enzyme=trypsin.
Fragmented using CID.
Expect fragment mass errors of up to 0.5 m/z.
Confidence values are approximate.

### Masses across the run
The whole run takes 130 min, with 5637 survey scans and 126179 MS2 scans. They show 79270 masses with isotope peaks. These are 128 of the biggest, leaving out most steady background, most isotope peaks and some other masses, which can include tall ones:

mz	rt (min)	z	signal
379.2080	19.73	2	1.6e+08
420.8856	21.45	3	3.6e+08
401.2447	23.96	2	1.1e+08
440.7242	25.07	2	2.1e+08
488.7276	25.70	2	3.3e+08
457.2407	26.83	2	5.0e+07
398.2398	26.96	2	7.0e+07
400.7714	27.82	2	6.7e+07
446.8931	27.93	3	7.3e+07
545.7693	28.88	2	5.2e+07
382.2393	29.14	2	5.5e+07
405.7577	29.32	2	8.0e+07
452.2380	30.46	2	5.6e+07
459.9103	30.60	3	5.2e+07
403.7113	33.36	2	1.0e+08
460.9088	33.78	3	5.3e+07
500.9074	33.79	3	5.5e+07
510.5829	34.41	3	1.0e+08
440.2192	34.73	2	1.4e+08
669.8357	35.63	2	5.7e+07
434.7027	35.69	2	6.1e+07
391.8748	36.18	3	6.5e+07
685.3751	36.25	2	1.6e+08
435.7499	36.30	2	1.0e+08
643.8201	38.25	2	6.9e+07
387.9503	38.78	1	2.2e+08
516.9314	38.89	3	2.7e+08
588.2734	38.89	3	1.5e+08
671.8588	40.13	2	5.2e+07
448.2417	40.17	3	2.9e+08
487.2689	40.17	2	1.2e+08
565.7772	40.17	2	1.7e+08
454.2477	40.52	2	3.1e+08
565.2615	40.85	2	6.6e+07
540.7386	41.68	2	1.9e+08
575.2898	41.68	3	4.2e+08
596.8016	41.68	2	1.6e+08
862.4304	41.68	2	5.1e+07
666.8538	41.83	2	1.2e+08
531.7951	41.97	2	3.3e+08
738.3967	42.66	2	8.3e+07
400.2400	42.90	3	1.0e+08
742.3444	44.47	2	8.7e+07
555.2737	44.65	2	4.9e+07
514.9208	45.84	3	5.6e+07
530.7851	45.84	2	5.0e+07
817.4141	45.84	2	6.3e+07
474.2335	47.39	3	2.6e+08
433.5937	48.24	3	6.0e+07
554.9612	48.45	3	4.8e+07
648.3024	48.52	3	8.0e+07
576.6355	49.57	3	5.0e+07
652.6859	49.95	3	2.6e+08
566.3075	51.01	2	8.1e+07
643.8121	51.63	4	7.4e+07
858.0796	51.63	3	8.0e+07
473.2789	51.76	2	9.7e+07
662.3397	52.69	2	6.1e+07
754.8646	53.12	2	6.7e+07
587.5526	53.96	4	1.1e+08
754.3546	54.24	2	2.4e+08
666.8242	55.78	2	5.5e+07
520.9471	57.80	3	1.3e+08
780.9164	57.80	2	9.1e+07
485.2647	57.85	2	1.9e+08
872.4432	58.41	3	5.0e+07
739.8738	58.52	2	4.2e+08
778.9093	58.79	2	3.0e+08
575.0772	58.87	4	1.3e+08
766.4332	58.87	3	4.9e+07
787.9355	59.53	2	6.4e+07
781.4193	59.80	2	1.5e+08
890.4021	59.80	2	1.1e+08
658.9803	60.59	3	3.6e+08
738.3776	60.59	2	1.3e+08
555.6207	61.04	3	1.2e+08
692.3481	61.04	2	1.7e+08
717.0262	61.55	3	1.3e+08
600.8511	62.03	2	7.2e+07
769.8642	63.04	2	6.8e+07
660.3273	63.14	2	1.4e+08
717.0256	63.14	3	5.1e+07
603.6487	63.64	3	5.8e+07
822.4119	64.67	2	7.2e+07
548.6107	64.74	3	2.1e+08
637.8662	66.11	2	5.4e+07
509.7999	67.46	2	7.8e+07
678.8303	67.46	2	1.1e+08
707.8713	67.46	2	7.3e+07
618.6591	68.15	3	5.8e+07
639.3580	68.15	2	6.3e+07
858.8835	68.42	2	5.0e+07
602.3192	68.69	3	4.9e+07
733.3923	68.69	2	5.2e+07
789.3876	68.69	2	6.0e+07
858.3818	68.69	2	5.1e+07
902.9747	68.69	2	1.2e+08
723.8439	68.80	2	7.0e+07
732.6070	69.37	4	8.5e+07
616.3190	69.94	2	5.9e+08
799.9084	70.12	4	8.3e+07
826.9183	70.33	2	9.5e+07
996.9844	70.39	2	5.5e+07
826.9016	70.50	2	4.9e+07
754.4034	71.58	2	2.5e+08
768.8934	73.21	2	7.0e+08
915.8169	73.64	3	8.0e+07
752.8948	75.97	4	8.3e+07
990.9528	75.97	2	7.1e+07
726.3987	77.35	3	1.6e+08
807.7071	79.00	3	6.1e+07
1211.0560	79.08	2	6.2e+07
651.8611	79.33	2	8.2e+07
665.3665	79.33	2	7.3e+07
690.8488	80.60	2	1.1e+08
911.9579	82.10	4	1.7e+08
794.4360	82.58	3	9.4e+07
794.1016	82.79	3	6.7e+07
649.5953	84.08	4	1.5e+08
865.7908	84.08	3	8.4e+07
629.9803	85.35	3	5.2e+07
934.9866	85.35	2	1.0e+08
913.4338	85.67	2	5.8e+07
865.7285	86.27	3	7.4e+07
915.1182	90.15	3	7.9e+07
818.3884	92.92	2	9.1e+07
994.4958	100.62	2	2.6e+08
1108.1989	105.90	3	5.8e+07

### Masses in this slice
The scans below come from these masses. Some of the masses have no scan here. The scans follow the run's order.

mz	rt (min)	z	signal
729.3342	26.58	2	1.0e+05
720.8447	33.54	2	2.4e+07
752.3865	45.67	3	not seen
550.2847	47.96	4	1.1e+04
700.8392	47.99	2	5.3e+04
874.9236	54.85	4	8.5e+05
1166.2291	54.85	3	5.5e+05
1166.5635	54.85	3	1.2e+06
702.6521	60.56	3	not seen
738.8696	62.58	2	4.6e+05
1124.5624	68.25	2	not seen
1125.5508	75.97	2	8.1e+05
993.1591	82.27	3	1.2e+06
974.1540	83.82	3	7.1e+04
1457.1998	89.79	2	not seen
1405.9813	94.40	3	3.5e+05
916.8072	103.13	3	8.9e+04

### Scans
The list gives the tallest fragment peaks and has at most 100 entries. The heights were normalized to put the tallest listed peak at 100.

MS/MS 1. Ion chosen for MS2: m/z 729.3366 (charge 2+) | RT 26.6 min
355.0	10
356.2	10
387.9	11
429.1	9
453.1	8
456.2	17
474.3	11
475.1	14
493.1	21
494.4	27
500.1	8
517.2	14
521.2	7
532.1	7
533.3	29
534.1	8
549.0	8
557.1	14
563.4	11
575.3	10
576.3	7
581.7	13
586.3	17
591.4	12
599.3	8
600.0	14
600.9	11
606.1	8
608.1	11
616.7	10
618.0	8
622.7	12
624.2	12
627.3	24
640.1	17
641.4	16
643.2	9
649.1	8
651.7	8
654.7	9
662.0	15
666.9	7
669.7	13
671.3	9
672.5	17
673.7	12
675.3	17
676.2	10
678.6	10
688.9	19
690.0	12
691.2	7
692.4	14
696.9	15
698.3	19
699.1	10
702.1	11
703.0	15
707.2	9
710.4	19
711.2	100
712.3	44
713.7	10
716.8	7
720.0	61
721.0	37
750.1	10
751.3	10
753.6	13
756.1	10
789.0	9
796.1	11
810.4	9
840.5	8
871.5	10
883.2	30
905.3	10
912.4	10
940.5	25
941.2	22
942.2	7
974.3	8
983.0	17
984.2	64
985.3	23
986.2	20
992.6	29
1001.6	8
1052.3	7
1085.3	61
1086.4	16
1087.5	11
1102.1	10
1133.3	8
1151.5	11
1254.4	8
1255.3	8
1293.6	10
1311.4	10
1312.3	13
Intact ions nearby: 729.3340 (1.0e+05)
Candidates, best first:
#1 TGTLTTN[Deamidated]QM[Oxidation]SVC[Carbamidomethyl]K, 70%
#2 TGTLTTNQ[Deamidated]M[Oxidation]SVC[Carbamidomethyl]K, 25%
Localization is not certain.
Assigned peaks, assuming the first:
355.0: b(4)-H2O
456.2: b(5)-H2O
474.3: b(5)
475.1: y(4)-H2O
493.1: y(4)
575.3: b(6)
640.1: y(5)
720.0: p-H2O++
883.2: y(7)
984.2: y(8)
985.3: y(8) 13C
1052.3: b(10)
1085.3: y(9)
1086.4: y(9) 13C
1151.5: b(11)
1311.4: b(12)

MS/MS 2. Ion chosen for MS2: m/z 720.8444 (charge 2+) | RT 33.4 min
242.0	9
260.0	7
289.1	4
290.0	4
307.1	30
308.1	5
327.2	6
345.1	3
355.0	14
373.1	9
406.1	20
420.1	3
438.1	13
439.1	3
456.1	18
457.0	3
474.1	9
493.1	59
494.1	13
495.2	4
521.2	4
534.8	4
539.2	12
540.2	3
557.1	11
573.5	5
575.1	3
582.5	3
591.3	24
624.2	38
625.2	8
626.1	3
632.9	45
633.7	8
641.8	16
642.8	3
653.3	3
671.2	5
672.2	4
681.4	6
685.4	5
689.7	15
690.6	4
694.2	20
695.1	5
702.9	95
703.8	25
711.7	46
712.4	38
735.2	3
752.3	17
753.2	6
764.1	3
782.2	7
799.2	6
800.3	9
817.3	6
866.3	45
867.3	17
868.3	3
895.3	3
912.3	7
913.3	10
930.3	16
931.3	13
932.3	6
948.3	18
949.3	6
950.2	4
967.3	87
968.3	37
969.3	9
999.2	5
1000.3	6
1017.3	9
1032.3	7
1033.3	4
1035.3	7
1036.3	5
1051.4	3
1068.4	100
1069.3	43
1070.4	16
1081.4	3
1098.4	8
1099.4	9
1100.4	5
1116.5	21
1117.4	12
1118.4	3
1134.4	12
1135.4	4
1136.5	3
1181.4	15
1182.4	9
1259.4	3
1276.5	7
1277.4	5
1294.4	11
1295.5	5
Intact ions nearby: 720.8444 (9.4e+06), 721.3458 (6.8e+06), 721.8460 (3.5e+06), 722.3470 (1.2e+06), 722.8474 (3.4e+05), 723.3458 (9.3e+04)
Candidates, best first:
#1 TGTLTTNQMSVC[Carbamidomethyl]K, 99%
Assigned peaks:
242.0: b(3)-H2O
260.0: b(3)
289.1: y(2)-H2O
307.1: y(2)
345.1: a(4)
355.0: b(4)-H2O
373.1: b(4)
406.1: y(3)
456.1: b(5)-H2O
457.0: b(5)-H2O 13C
474.1: b(5)
493.1: y(4)
494.1: y(4) 13C
534.8: y(9)++
557.1: b(6)-H2O
575.1: b(6)
591.3: y(10)++
624.2: y(5)
625.2: y(5) 13C
632.9: y(11)-H2O++
641.8: y(11)++
671.2: b(7)-H2O
711.7: p-H2O++
735.2: y(6)-NH3
752.3: y(6)
753.2: y(6) 13C
799.2: b(8)-H2O
800.3: b(8)-NH3
817.3: b(8)
866.3: y(7)
867.3: y(7) 13C
930.3: b(9)-H2O
948.3: b(9)
967.3: y(8)
968.3: y(8) 13C
1017.3: b(10)-H2O
1035.3: b(10)
1036.3: b(10) 13C
1051.4: y(9)-NH3
1068.4: y(9)
1069.3: y(9) 13C
1116.5: b(11)-H2O
1134.4: b(11)
1135.4: b(11) 13C
1181.4: y(10)
1182.4: y(10) 13C
1276.5: b(12)-H2O
1294.4: b(12)
1295.5: b(12) 13C

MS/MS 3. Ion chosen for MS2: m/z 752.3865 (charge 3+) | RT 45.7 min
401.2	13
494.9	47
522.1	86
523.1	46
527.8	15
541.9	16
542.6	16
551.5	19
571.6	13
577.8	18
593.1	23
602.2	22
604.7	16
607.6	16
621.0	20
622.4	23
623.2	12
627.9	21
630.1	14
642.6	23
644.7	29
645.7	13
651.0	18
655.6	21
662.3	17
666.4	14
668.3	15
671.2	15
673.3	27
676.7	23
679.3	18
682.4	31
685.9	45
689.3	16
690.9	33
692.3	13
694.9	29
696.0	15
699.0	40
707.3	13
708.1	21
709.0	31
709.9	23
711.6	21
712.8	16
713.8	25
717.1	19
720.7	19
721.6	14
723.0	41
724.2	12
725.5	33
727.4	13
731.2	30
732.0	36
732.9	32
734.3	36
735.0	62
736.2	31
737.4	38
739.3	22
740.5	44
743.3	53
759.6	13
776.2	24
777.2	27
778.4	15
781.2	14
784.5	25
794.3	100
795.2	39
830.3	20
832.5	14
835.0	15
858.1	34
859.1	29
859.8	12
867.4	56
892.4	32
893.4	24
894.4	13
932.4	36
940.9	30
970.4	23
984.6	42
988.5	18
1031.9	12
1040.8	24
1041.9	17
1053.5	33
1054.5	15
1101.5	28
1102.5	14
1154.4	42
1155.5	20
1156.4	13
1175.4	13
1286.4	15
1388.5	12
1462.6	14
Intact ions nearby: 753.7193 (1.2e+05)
Candidates, best first:
#1 EIRPGGNYTITC[Carbamidomethyl]VGNTPHLR, 99%
Assigned peaks:
494.9: b(9)++
522.1: y(4)
551.5: b(10)++
577.8: y(10)++
731.2: b(13)++
737.4: y(6)
794.3: y(7)
795.2: y(7) 13C
867.4: b(16)++
970.4: b(9)-H2O
984.6: b(18)++
988.5: b(9)
1053.5: y(9)
1054.5: y(9) 13C
1101.5: b(10)
1102.5: b(10) 13C
1154.4: y(10)
1155.5: y(10) 13C

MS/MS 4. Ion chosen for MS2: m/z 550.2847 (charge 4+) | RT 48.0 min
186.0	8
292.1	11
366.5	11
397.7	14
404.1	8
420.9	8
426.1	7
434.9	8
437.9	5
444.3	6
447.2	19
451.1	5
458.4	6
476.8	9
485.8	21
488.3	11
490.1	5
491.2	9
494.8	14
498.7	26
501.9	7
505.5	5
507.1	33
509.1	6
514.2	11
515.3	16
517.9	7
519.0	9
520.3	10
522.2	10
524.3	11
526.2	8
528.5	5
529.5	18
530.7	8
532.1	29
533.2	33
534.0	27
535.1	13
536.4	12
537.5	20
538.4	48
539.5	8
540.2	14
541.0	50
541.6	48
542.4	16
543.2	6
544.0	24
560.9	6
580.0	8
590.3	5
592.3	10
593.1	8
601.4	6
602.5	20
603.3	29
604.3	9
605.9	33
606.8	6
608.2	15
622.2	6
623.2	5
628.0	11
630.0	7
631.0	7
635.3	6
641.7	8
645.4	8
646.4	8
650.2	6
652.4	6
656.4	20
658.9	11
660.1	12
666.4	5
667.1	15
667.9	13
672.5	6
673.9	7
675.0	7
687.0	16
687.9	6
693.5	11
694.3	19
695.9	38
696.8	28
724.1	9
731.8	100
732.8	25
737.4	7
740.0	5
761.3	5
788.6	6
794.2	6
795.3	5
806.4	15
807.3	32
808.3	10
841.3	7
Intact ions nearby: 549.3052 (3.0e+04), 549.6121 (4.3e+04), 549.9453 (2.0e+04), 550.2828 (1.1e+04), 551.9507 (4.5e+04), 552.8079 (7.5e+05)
Relative to scan 3, the neutral mass is about 57.03 Da lighter. Shared peaks include that scan's b(9)++, y(4) and y(6).
Candidates, best first:
#1 EIRPGGNYTITCVGNTPHLR, 99%
Assigned peaks:
494.8: b(9)++
522.2: y(4)
592.3: b(6)-H2O
605.9: y(11)++
656.4: y(12)++
731.8: b(14)++
737.4: y(6)

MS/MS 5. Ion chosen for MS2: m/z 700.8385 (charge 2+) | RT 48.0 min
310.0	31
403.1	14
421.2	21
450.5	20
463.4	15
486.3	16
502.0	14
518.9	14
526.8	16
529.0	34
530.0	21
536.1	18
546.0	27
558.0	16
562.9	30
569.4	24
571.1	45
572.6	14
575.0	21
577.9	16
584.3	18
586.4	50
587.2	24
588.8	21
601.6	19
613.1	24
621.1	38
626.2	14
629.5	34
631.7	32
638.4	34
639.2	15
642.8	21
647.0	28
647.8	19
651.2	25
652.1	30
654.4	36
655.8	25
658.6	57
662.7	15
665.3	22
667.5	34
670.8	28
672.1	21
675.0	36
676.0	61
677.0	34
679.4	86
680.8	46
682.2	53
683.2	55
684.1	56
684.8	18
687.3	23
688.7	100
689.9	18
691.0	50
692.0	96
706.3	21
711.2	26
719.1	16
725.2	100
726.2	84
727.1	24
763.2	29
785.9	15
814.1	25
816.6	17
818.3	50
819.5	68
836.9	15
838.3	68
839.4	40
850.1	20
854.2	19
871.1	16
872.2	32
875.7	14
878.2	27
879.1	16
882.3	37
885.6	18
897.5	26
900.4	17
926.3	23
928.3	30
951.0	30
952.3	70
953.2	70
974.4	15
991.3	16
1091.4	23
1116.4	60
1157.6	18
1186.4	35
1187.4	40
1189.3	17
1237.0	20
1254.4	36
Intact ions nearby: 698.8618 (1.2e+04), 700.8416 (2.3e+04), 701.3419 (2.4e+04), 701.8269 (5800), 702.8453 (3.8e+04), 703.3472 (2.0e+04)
Candidates, best first:
#1 VNAYN[Deamidated]LSDNVYK, 70%
#2 VN[Deamidated]AYNLSDNVYK, 20%
Localization is not certain.
Assigned peaks, assuming the first:
310.0: y(2)
546.0: b(5)-NH3
651.2: y(11)++
692.0: p-H2O++
725.2: y(6)
763.2: b(7)
838.3: y(7)
839.4: y(7) 13C
878.2: b(8)
879.1: b(8) 13C
953.2: y(8)
1091.4: b(10)
1116.4: y(9)
1187.4: y(10)
1254.4: b(11)

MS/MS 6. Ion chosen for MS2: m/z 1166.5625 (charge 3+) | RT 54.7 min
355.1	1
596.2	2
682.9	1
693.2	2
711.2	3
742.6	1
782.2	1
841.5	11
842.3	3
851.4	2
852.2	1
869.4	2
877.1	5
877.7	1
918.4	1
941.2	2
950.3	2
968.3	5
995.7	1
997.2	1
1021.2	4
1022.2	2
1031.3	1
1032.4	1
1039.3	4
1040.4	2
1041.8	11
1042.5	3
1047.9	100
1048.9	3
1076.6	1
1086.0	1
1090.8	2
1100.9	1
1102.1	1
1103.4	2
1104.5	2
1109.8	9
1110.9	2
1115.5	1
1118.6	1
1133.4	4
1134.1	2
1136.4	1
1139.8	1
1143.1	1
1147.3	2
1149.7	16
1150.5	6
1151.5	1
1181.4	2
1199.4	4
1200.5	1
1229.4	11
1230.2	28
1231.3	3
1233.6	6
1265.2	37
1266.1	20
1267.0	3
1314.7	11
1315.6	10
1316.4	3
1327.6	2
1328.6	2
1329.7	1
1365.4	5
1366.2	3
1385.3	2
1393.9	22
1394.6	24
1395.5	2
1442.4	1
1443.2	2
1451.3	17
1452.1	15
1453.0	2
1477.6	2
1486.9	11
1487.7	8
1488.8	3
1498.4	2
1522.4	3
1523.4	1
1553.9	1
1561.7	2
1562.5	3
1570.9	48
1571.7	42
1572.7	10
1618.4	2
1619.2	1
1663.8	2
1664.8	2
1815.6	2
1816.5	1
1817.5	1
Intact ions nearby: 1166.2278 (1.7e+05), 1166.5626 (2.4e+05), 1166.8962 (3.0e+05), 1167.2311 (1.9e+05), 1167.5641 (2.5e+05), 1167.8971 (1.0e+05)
Candidates, best first:
#1 VAGEPAADGTVAC[Carbamidomethyl]PC[Carbamidomethyl]C[Carbamidomethyl]QAPTRPQALSTNLQLSR at M+1, 90%
Assigned peaks:
711.2: b(8)
841.5: y(15)++ or a(10)
941.2: y(17)++
1021.2: y(18)++
1047.9: y(29)+++
1109.8: y(31)+++
1133.4: y(32)+++
1149.7: y(20)++
1199.4: b(13)
1200.5: b(13) 13C
1229.4: y(21)++
1233.6: b(24)++
1265.2: y(22)++
1314.7: y(23)++
1327.6: y(12)
1328.6: y(12) 13C
1365.4: y(24)++
1393.9: y(25)++
1451.3: y(26)++
1486.9: y(27)++
1522.4: y(28)++
1570.9: y(29)++
1815.6: b(18)
1816.5: b(18) 13C

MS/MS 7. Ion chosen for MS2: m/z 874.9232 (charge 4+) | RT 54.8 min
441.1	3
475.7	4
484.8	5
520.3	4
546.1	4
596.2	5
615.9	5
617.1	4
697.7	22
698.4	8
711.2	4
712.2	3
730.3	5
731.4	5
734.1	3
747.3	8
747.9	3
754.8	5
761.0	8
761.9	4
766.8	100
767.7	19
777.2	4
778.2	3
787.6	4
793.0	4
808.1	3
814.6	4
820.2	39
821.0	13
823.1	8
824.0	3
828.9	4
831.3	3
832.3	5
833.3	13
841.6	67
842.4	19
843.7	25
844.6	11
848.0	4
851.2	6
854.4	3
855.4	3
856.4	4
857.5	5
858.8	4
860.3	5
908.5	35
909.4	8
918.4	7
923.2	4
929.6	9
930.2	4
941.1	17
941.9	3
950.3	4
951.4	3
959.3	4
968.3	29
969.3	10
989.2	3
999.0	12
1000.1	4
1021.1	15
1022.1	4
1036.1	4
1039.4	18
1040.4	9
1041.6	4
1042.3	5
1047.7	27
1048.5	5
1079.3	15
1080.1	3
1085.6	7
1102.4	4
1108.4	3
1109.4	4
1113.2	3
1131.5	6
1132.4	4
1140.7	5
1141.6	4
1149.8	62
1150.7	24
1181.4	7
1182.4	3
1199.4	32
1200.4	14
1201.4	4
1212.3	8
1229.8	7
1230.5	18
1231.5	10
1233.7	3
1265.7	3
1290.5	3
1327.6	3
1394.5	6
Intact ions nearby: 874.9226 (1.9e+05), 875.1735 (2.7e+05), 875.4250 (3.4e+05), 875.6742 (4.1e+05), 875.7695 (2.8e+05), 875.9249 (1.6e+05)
Candidates, best first:
#1 VAGEPAADGTVAC[Carbamidomethyl]PC[Carbamidomethyl]C[Carbamidomethyl]QAPTRPQALSTNLQLSR, 99%
Assigned peaks:
596.2: b(7)
711.2: b(8)
730.3: y(6)
766.8: y(20)+++
820.2: y(21)+++
831.3: y(7)
841.6: y(15)++
843.7: y(22)+++
908.5: b(18)++
918.4: y(8)
929.6: y(25)+++
941.1: y(17)++
968.3: b(11)
969.3: b(11) 13C
1021.1: y(18)++
1039.4: b(12)
1040.4: b(12) 13C
1047.7: y(29)+++
1149.8: y(20)++
1199.4: b(13)
1200.4: b(13) 13C
1230.5: y(11)
1231.5: y(11) 13C
1327.6: y(12)

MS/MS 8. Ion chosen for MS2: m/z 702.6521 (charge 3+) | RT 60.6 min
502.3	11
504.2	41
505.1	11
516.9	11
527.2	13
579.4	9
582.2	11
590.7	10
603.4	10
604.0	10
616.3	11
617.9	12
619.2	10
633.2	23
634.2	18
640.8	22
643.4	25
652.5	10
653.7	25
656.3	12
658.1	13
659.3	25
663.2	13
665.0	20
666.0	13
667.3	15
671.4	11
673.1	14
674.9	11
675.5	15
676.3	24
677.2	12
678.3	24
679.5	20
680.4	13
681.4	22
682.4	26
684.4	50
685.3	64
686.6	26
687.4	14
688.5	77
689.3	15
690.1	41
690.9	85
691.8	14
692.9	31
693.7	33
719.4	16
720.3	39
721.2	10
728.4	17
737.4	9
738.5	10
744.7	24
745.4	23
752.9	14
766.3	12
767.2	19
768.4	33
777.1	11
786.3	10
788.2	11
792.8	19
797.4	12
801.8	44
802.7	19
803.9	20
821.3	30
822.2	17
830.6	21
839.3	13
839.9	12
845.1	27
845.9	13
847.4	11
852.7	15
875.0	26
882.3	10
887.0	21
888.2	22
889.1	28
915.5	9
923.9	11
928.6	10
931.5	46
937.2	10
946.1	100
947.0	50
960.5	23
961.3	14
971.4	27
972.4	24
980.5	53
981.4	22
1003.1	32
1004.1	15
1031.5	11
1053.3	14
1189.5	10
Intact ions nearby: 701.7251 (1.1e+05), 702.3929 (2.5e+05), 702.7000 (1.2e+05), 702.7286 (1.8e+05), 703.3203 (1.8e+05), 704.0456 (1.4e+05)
Candidates, best first:
#1 EKDTMATFECETSEPFIK, 99%
Assigned peaks:
504.2: y(4)
505.1: y(4) 13C
527.2: y(9)++ or b(9)++
633.2: y(5)
643.4: b(11)++
676.3: b(6)
677.2: b(6) 13C
693.7: b(12)++
720.3: y(6)
721.2: y(6) 13C
737.4: b(13)++
777.1: b(7)
801.8: b(14)++
821.3: y(7)
822.2: y(7) 13C
923.9: b(16)++
980.5: b(17)++
1053.3: b(9) or y(9)

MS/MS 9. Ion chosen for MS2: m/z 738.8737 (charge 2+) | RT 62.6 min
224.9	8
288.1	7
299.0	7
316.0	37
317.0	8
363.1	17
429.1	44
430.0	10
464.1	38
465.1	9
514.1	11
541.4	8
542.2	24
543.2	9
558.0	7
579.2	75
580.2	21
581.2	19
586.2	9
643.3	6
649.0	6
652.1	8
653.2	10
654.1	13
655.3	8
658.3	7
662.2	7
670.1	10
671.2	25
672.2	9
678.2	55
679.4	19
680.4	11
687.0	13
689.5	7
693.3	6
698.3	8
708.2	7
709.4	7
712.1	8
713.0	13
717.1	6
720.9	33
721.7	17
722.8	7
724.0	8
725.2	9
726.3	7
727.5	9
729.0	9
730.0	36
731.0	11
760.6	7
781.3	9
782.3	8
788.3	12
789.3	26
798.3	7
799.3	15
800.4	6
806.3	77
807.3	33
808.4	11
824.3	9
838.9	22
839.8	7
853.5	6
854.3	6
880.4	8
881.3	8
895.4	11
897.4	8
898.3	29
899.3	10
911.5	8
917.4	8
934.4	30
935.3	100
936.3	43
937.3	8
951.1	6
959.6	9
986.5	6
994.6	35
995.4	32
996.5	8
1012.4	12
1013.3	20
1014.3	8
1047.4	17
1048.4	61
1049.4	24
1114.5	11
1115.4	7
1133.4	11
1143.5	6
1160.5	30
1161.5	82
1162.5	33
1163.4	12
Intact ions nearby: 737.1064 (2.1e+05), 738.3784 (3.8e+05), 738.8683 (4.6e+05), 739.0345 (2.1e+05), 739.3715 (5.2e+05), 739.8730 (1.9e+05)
Candidates, best first:
#1 WELLQ[Deamidated]QVN[Deamidated]TSTR, 90%
Assigned peaks:
288.1: a(2)
299.0: b(2)-NH3
316.0: b(2)
363.1: y(3)
429.1: b(3)
430.0: b(3) 13C
464.1: y(4)
465.1: y(4) 13C
514.1: a(4)
542.2: b(4)
543.2: b(4) 13C
579.2: y(5)
580.2: y(5) 13C
643.3: a(5)
653.2: b(5)-H2O
671.2: b(5)
672.2: b(5) 13C
678.2: y(6)
679.4: y(6) 13C
730.0: p-H2O++
781.3: b(6)-H2O
788.3: y(7)-H2O
789.3: y(7)-NH3
799.3: b(6)
800.4: b(6) 13C
806.3: y(7)
807.3: y(7) 13C
880.4: b(7)-H2O
881.3: b(7)-NH3
898.3: b(7)
899.3: b(7) 13C
935.3: y(8)
936.3: y(8) 13C
1013.3: b(8)
1014.3: b(8) 13C
1048.4: y(9)
1049.4: y(9) 13C
1114.5: b(9)
1115.4: b(9) 13C
1143.5: y(10)-H2O
1161.5: y(10)
1162.5: y(10) 13C

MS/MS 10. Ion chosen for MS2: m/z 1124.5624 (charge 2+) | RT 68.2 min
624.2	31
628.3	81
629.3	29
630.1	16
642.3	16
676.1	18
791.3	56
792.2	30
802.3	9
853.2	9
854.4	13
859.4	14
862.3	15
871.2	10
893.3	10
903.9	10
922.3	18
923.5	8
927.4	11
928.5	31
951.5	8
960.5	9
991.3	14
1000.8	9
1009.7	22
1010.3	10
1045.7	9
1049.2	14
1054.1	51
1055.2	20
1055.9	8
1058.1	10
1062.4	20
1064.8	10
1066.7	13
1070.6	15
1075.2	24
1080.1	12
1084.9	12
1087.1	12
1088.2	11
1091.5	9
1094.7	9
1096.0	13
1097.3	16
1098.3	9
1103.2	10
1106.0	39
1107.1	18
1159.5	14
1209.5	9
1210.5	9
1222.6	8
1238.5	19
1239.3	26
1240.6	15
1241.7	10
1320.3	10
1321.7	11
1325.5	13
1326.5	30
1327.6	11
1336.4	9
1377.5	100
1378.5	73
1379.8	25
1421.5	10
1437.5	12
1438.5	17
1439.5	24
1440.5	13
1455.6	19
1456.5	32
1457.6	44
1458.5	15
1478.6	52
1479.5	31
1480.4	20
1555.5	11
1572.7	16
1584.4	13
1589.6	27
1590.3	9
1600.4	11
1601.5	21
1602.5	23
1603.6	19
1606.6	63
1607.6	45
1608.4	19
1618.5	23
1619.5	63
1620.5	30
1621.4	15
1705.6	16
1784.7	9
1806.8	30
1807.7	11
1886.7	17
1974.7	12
Candidates, best first:
#1 NDVITVQTPAFAESVTEGDVR, 99%
Assigned peaks:
624.2: b(6)-H2O
642.3: b(6)
676.1: y(6)
853.2: b(8)-H2O or y(16)++
854.4: b(8)-NH3
862.3: y(8)
871.2: b(8)
903.9: y(17)++
951.5: b(9)-NH3
960.5: y(18)++
991.3: y(9)
1062.4: y(10)
1209.5: y(11)
1210.5: y(11) 13C
1377.5: y(13)
1378.5: y(13) 13C
1455.6: b(14)-H2O
1456.5: b(14)-NH3
1478.6: y(14)
1479.5: y(14) 13C
1572.7: b(15)
1606.6: y(15)
1607.6: y(15) 13C
1705.6: y(16)
1784.7: b(17)-H2O
1806.8: y(17)
1807.7: y(17) 13C
1974.7: b(19)

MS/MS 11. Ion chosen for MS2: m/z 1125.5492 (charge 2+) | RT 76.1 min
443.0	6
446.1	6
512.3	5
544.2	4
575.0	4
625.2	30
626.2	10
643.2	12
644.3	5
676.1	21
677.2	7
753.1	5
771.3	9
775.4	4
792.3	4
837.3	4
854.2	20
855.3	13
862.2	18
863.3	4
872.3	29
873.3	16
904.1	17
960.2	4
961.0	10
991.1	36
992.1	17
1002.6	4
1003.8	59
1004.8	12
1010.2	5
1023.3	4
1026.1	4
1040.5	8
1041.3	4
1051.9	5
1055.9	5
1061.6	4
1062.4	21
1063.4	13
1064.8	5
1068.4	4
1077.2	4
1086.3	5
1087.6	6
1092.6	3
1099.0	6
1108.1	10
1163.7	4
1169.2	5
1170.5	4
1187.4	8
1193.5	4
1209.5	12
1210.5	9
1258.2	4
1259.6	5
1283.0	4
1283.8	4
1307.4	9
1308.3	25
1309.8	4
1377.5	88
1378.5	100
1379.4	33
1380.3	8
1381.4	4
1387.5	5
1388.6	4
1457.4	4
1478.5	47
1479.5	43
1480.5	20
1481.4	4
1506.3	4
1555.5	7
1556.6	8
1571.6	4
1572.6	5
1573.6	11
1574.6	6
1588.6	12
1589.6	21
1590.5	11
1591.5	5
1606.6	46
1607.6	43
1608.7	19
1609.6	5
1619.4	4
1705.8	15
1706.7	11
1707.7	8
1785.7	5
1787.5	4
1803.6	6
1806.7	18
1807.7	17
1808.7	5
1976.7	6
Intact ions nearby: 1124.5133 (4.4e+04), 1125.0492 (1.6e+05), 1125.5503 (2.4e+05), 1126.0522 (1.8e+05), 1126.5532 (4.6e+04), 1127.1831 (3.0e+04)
Candidates, best first:
#1 N[Deamidated]DVITVQTPAFAESVTEGDVR at M+1, 90%
Assigned peaks:
443.0: b(4)
446.1: y(4)
544.2: b(5)
575.0: y(5)
625.2: b(6)-H2O
643.2: b(6)
644.3: b(6) 13C
676.1: y(6)
677.2: y(6) 13C
753.1: b(7)-H2O
771.3: b(7)
854.2: b(8)-H2O
862.2: y(8)
863.3: y(8) 13C
872.3: b(8)
873.3: b(8) 13C
904.1: y(17)++
991.1: y(9)
992.1: y(9) 13C
1023.3: b(10)-NH3
1040.5: b(10)
1041.3: b(10) 13C
1062.4: y(10)
1063.4: y(10) 13C
1170.5: b(11)-NH3
1187.4: b(11)
1209.5: y(11)
1210.5: y(11) 13C
1377.5: y(13)
1387.5: b(13)
1388.6: b(13) 13C
1457.4: b(14)-NH3
1478.5: y(14)
1479.5: y(14) 13C
1555.5: b(15)-H2O
1556.6: b(15)-NH3
1573.6: b(15)
1574.6: b(15) 13C
1588.6: y(15)-H2O
1589.6: y(15)-NH3
1590.5: y(15)-NH3 13C
1606.6: y(15)
1607.6: y(15) 13C
1705.8: y(16)
1706.7: y(16) 13C
1785.7: b(17)-H2O
1803.6: b(17)
1806.7: y(17)
1807.7: y(17) 13C

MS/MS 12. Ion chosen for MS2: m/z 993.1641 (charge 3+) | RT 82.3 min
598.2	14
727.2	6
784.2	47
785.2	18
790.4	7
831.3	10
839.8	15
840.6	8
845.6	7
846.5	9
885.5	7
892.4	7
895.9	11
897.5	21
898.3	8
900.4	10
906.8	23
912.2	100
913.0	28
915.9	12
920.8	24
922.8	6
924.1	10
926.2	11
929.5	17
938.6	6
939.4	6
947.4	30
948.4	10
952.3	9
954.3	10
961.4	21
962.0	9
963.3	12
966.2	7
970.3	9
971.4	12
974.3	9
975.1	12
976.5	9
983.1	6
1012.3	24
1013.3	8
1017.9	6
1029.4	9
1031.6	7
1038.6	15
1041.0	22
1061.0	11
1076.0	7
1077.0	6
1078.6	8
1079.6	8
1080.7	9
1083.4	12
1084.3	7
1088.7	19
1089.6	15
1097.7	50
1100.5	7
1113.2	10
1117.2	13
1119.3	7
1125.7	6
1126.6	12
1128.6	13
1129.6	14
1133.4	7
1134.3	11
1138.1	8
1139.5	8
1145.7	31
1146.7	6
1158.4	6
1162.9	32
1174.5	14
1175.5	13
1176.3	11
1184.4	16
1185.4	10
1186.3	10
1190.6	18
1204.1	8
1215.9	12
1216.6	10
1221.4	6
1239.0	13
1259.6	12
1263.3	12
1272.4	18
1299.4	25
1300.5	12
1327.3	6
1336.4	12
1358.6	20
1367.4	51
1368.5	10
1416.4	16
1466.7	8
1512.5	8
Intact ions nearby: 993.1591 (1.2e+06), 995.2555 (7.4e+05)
Candidates, best first:
#1 IMSENLLTSIHILNVDTADIGEYQC[Carbamidomethyl]K, 99%
Assigned peaks:
598.2: y(4)
727.2: y(5)
784.2: y(6)
785.2: y(6) 13C
790.4: b(14)++
839.8: b(15)++ or y(22)+++
897.5: b(16)++
938.6: y(16)++
961.4: a(9)
971.4: b(9)-H2O
1012.3: y(8)
1013.3: y(8) 13C
1038.6: y(18)++
1041.0: b(19)++
1083.4: y(9)
1084.3: y(9) 13C
1097.7: b(20)++
1117.2: b(21)-H2O++
1145.7: y(20)++
1184.4: y(10)
1185.4: y(10) 13C
1190.6: b(22)++
1259.6: y(22)++
1299.4: y(11)
1300.5: y(11) 13C
1336.4: b(24)++
1367.4: y(24)++
1416.4: b(25)++
1512.5: y(13)

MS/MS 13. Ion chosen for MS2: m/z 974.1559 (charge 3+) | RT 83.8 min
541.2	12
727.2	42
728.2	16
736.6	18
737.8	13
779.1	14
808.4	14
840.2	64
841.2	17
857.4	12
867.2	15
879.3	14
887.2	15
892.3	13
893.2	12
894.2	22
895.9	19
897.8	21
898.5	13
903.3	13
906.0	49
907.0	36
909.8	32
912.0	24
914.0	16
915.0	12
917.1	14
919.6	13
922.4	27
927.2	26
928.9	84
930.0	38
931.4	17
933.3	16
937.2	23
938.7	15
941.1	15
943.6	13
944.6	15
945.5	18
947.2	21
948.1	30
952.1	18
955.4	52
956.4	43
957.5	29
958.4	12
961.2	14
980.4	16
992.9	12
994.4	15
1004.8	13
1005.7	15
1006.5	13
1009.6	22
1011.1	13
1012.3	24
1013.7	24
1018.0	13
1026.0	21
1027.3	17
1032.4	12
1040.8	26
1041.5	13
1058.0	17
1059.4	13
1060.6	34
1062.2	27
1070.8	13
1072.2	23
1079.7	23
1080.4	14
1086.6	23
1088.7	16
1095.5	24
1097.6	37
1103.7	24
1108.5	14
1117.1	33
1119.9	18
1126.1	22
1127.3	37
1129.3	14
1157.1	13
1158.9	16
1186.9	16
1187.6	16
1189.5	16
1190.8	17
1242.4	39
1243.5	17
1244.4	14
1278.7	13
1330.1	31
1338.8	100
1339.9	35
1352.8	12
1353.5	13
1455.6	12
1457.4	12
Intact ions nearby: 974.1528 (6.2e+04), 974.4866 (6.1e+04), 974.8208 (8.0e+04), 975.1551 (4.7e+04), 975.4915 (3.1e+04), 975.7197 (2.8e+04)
Compared with scan 12, the neutral mass is about 57.02 Da lighter. The peaks in common include scan 12's b(19)++ and b(20)++. Shifted by that mass: that scan's y(4) to 541.2, y(6) to 727.2, y(8) to 955.4, y(10) to 1127.3, y(11) to 1242.4.
Candidates, best first:
#1 IMSENLLTSIHILNVDTADIGEYQCK, 99%
Assigned peaks:
541.2: y(4)
727.2: y(6)
840.2: y(7) or b(15)++
909.8: y(16)++
948.1: b(17)++
955.4: y(8)
1040.8: b(19)++
1060.6: y(19)++
1097.6: b(20)++
1117.1: y(20)++
1126.1: b(21)++
1127.3: y(10)
1242.4: y(11)
1243.5: y(11) 13C
1338.8: y(24)++
1455.6: y(13)

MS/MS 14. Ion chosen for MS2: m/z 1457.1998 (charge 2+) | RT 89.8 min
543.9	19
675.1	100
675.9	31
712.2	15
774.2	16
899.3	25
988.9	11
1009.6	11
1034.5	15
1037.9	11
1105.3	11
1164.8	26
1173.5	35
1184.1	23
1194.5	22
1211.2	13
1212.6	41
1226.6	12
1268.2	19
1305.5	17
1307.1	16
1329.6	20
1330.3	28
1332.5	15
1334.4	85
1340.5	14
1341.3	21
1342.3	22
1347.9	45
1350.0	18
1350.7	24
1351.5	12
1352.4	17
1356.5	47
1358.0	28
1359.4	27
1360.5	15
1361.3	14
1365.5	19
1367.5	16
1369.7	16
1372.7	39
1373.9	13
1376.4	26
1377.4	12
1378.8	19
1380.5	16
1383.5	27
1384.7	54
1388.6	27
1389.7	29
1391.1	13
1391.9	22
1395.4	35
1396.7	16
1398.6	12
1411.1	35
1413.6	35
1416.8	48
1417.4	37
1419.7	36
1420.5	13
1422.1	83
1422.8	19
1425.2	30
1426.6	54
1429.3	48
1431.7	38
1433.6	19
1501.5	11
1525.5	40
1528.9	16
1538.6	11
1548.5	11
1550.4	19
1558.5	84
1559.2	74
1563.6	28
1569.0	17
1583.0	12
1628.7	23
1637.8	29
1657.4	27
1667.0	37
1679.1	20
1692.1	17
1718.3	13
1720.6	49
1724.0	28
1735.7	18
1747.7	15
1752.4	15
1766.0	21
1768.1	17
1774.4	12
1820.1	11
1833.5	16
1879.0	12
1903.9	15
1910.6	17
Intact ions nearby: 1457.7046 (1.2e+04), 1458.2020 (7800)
Candidates, best first:
#1 GWVSENIPVVITTEPTEDATVPESDDL, 60%
Assigned peaks:
675.1: y(6)
774.2: y(7)
1194.5: b(11)
1378.8: b(13)-H2O
1388.6: y(13)
1389.7: y(13) 13C
1396.7: b(13)
1525.5: b(14)
1724.0: b(16)

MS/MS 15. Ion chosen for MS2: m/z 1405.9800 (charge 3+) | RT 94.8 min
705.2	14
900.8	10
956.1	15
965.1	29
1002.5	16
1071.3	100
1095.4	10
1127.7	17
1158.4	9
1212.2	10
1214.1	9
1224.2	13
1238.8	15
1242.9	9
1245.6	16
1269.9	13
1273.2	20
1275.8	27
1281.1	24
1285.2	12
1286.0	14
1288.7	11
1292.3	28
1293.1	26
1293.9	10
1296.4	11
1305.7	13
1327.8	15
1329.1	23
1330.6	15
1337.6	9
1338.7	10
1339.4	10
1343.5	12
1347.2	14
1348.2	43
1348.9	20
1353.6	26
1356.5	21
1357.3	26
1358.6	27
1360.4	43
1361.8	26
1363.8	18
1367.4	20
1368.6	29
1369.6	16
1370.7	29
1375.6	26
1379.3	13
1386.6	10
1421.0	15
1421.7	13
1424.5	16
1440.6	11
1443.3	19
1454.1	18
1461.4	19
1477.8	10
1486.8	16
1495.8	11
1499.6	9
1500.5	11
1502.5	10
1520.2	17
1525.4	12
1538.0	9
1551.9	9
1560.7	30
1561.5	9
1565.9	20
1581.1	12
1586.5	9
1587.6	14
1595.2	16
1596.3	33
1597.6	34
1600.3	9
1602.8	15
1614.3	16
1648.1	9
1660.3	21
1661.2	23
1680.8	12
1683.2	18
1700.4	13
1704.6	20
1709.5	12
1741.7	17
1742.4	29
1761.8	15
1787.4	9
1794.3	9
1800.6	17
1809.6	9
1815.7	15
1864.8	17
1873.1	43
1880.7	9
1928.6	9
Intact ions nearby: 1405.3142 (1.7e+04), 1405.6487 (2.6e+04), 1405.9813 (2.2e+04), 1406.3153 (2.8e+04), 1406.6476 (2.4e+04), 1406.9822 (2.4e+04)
Candidates, best first:
#1 LN[Deamidated]EIDFYEAFMEEPMTIPDKPNSEEEIVSFVEEHR at M+1, 70%
#2 LNEIDFYEAFMEEPMTIPDKPN[Deamidated]SEEEIVSFVEEHR at M+1, 20%
Assigned peaks, assuming the first:
1002.5: y(8)
1071.3: y(18)++
1127.7: y(19)++
1292.3: y(22)++
1560.7: y(26)++
1660.3: y(28)++
1700.4: b(29)++
1873.1: y(31)++

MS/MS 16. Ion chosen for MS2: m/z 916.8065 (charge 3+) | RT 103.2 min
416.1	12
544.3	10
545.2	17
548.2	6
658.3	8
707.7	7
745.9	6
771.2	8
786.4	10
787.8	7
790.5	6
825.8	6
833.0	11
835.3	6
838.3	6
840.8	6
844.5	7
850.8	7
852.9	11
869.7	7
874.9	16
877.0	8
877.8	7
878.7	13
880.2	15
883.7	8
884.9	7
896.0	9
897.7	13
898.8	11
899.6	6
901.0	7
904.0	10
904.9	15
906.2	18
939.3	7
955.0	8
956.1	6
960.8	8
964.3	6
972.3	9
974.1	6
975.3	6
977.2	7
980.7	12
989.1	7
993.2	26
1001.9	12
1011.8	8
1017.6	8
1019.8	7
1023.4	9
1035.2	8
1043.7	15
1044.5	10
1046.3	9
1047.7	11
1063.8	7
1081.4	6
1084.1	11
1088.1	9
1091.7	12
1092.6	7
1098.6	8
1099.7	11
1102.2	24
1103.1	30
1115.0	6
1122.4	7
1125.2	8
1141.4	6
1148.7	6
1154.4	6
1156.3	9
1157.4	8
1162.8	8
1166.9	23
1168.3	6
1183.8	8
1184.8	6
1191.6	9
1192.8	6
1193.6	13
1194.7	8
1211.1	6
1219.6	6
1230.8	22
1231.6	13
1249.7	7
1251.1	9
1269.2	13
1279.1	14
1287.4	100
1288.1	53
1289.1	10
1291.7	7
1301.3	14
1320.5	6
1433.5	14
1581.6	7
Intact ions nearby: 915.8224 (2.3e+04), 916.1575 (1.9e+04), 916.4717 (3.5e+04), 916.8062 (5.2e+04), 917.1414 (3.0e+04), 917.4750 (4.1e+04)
Candidates, best first:
#1 YC[Carbamidomethyl]VQLSQ[Deamidated]IQAQISALEEQLQQIR at M+1, 45%
#2 YC[Carbamidomethyl]VQLSQ[Deamidated]IQAQISALEEQLQ[Deamidated]QIR, 10%
#3 YC[Carbamidomethyl]VQLSQ[Deamidated]IQAQISALEEQ[Deamidated]LQQIR, 10%
Assigned peaks, assuming the first:
416.1: y(3)
544.3: y(4)
852.9: b(15)++
880.2: b(7)
975.3: b(8)-H2O
993.2: b(8)
1046.3: b(18)++
1156.3: y(9)
1157.4: y(9) 13C
1166.9: b(20)++
1230.8: b(21)++
1287.4: b(22)++
1320.5: b(11)
1433.5: b(12)

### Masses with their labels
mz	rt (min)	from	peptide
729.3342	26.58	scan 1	TGTLTTN[Deamidated]QM[Oxidation]SVC[Carbamidomethyl]K (site uncertain)
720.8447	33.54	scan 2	TGTLTTNQMSVC[Carbamidomethyl]K
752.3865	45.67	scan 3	EIRPGGNYTITC[Carbamidomethyl]VGNTPHLR
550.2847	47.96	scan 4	EIRPGGNYTITCVGNTPHLR
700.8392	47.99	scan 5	VNAYN[Deamidated]LSDNVYK (site uncertain)
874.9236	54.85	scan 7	VAGEPAADGTVAC[Carbamidomethyl]PC[Carbamidomethyl]C[Carbamidomethyl]QAPTRPQALSTNLQLSR
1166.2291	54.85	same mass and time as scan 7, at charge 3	VAGEPAADGTVAC[Carbamidomethyl]PC[Carbamidomethyl]C[Carbamidomethyl]QAPTRPQALSTNLQLSR
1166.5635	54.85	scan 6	VAGEPAADGTVAC[Carbamidomethyl]PC[Carbamidomethyl]C[Carbamidomethyl]QAPTRPQALSTNLQLSR at M+1
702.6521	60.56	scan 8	EKDTMATFECETSEPFIK
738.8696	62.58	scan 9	WELLQ[Deamidated]QVN[Deamidated]TSTR
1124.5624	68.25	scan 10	NDVITVQTPAFAESVTEGDVR
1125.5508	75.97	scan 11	N[Deamidated]DVITVQTPAFAESVTEGDVR at M+1
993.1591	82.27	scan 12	IMSENLLTSIHILNVDTADIGEYQC[Carbamidomethyl]K
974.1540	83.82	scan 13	IMSENLLTSIHILNVDTADIGEYQCK
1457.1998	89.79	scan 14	GWVSENIPVVITTEPTEDATVPESDDL (uncertain)
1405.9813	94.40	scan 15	LN[Deamidated]EIDFYEAFMEEPMTIPDKPNSEEEIVSFVEEHR at M+1 (uncertain)
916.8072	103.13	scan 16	YC[Carbamidomethyl]VQLSQ[Deamidated]IQAQISALEEQLQQIR at M+1 (only a guess)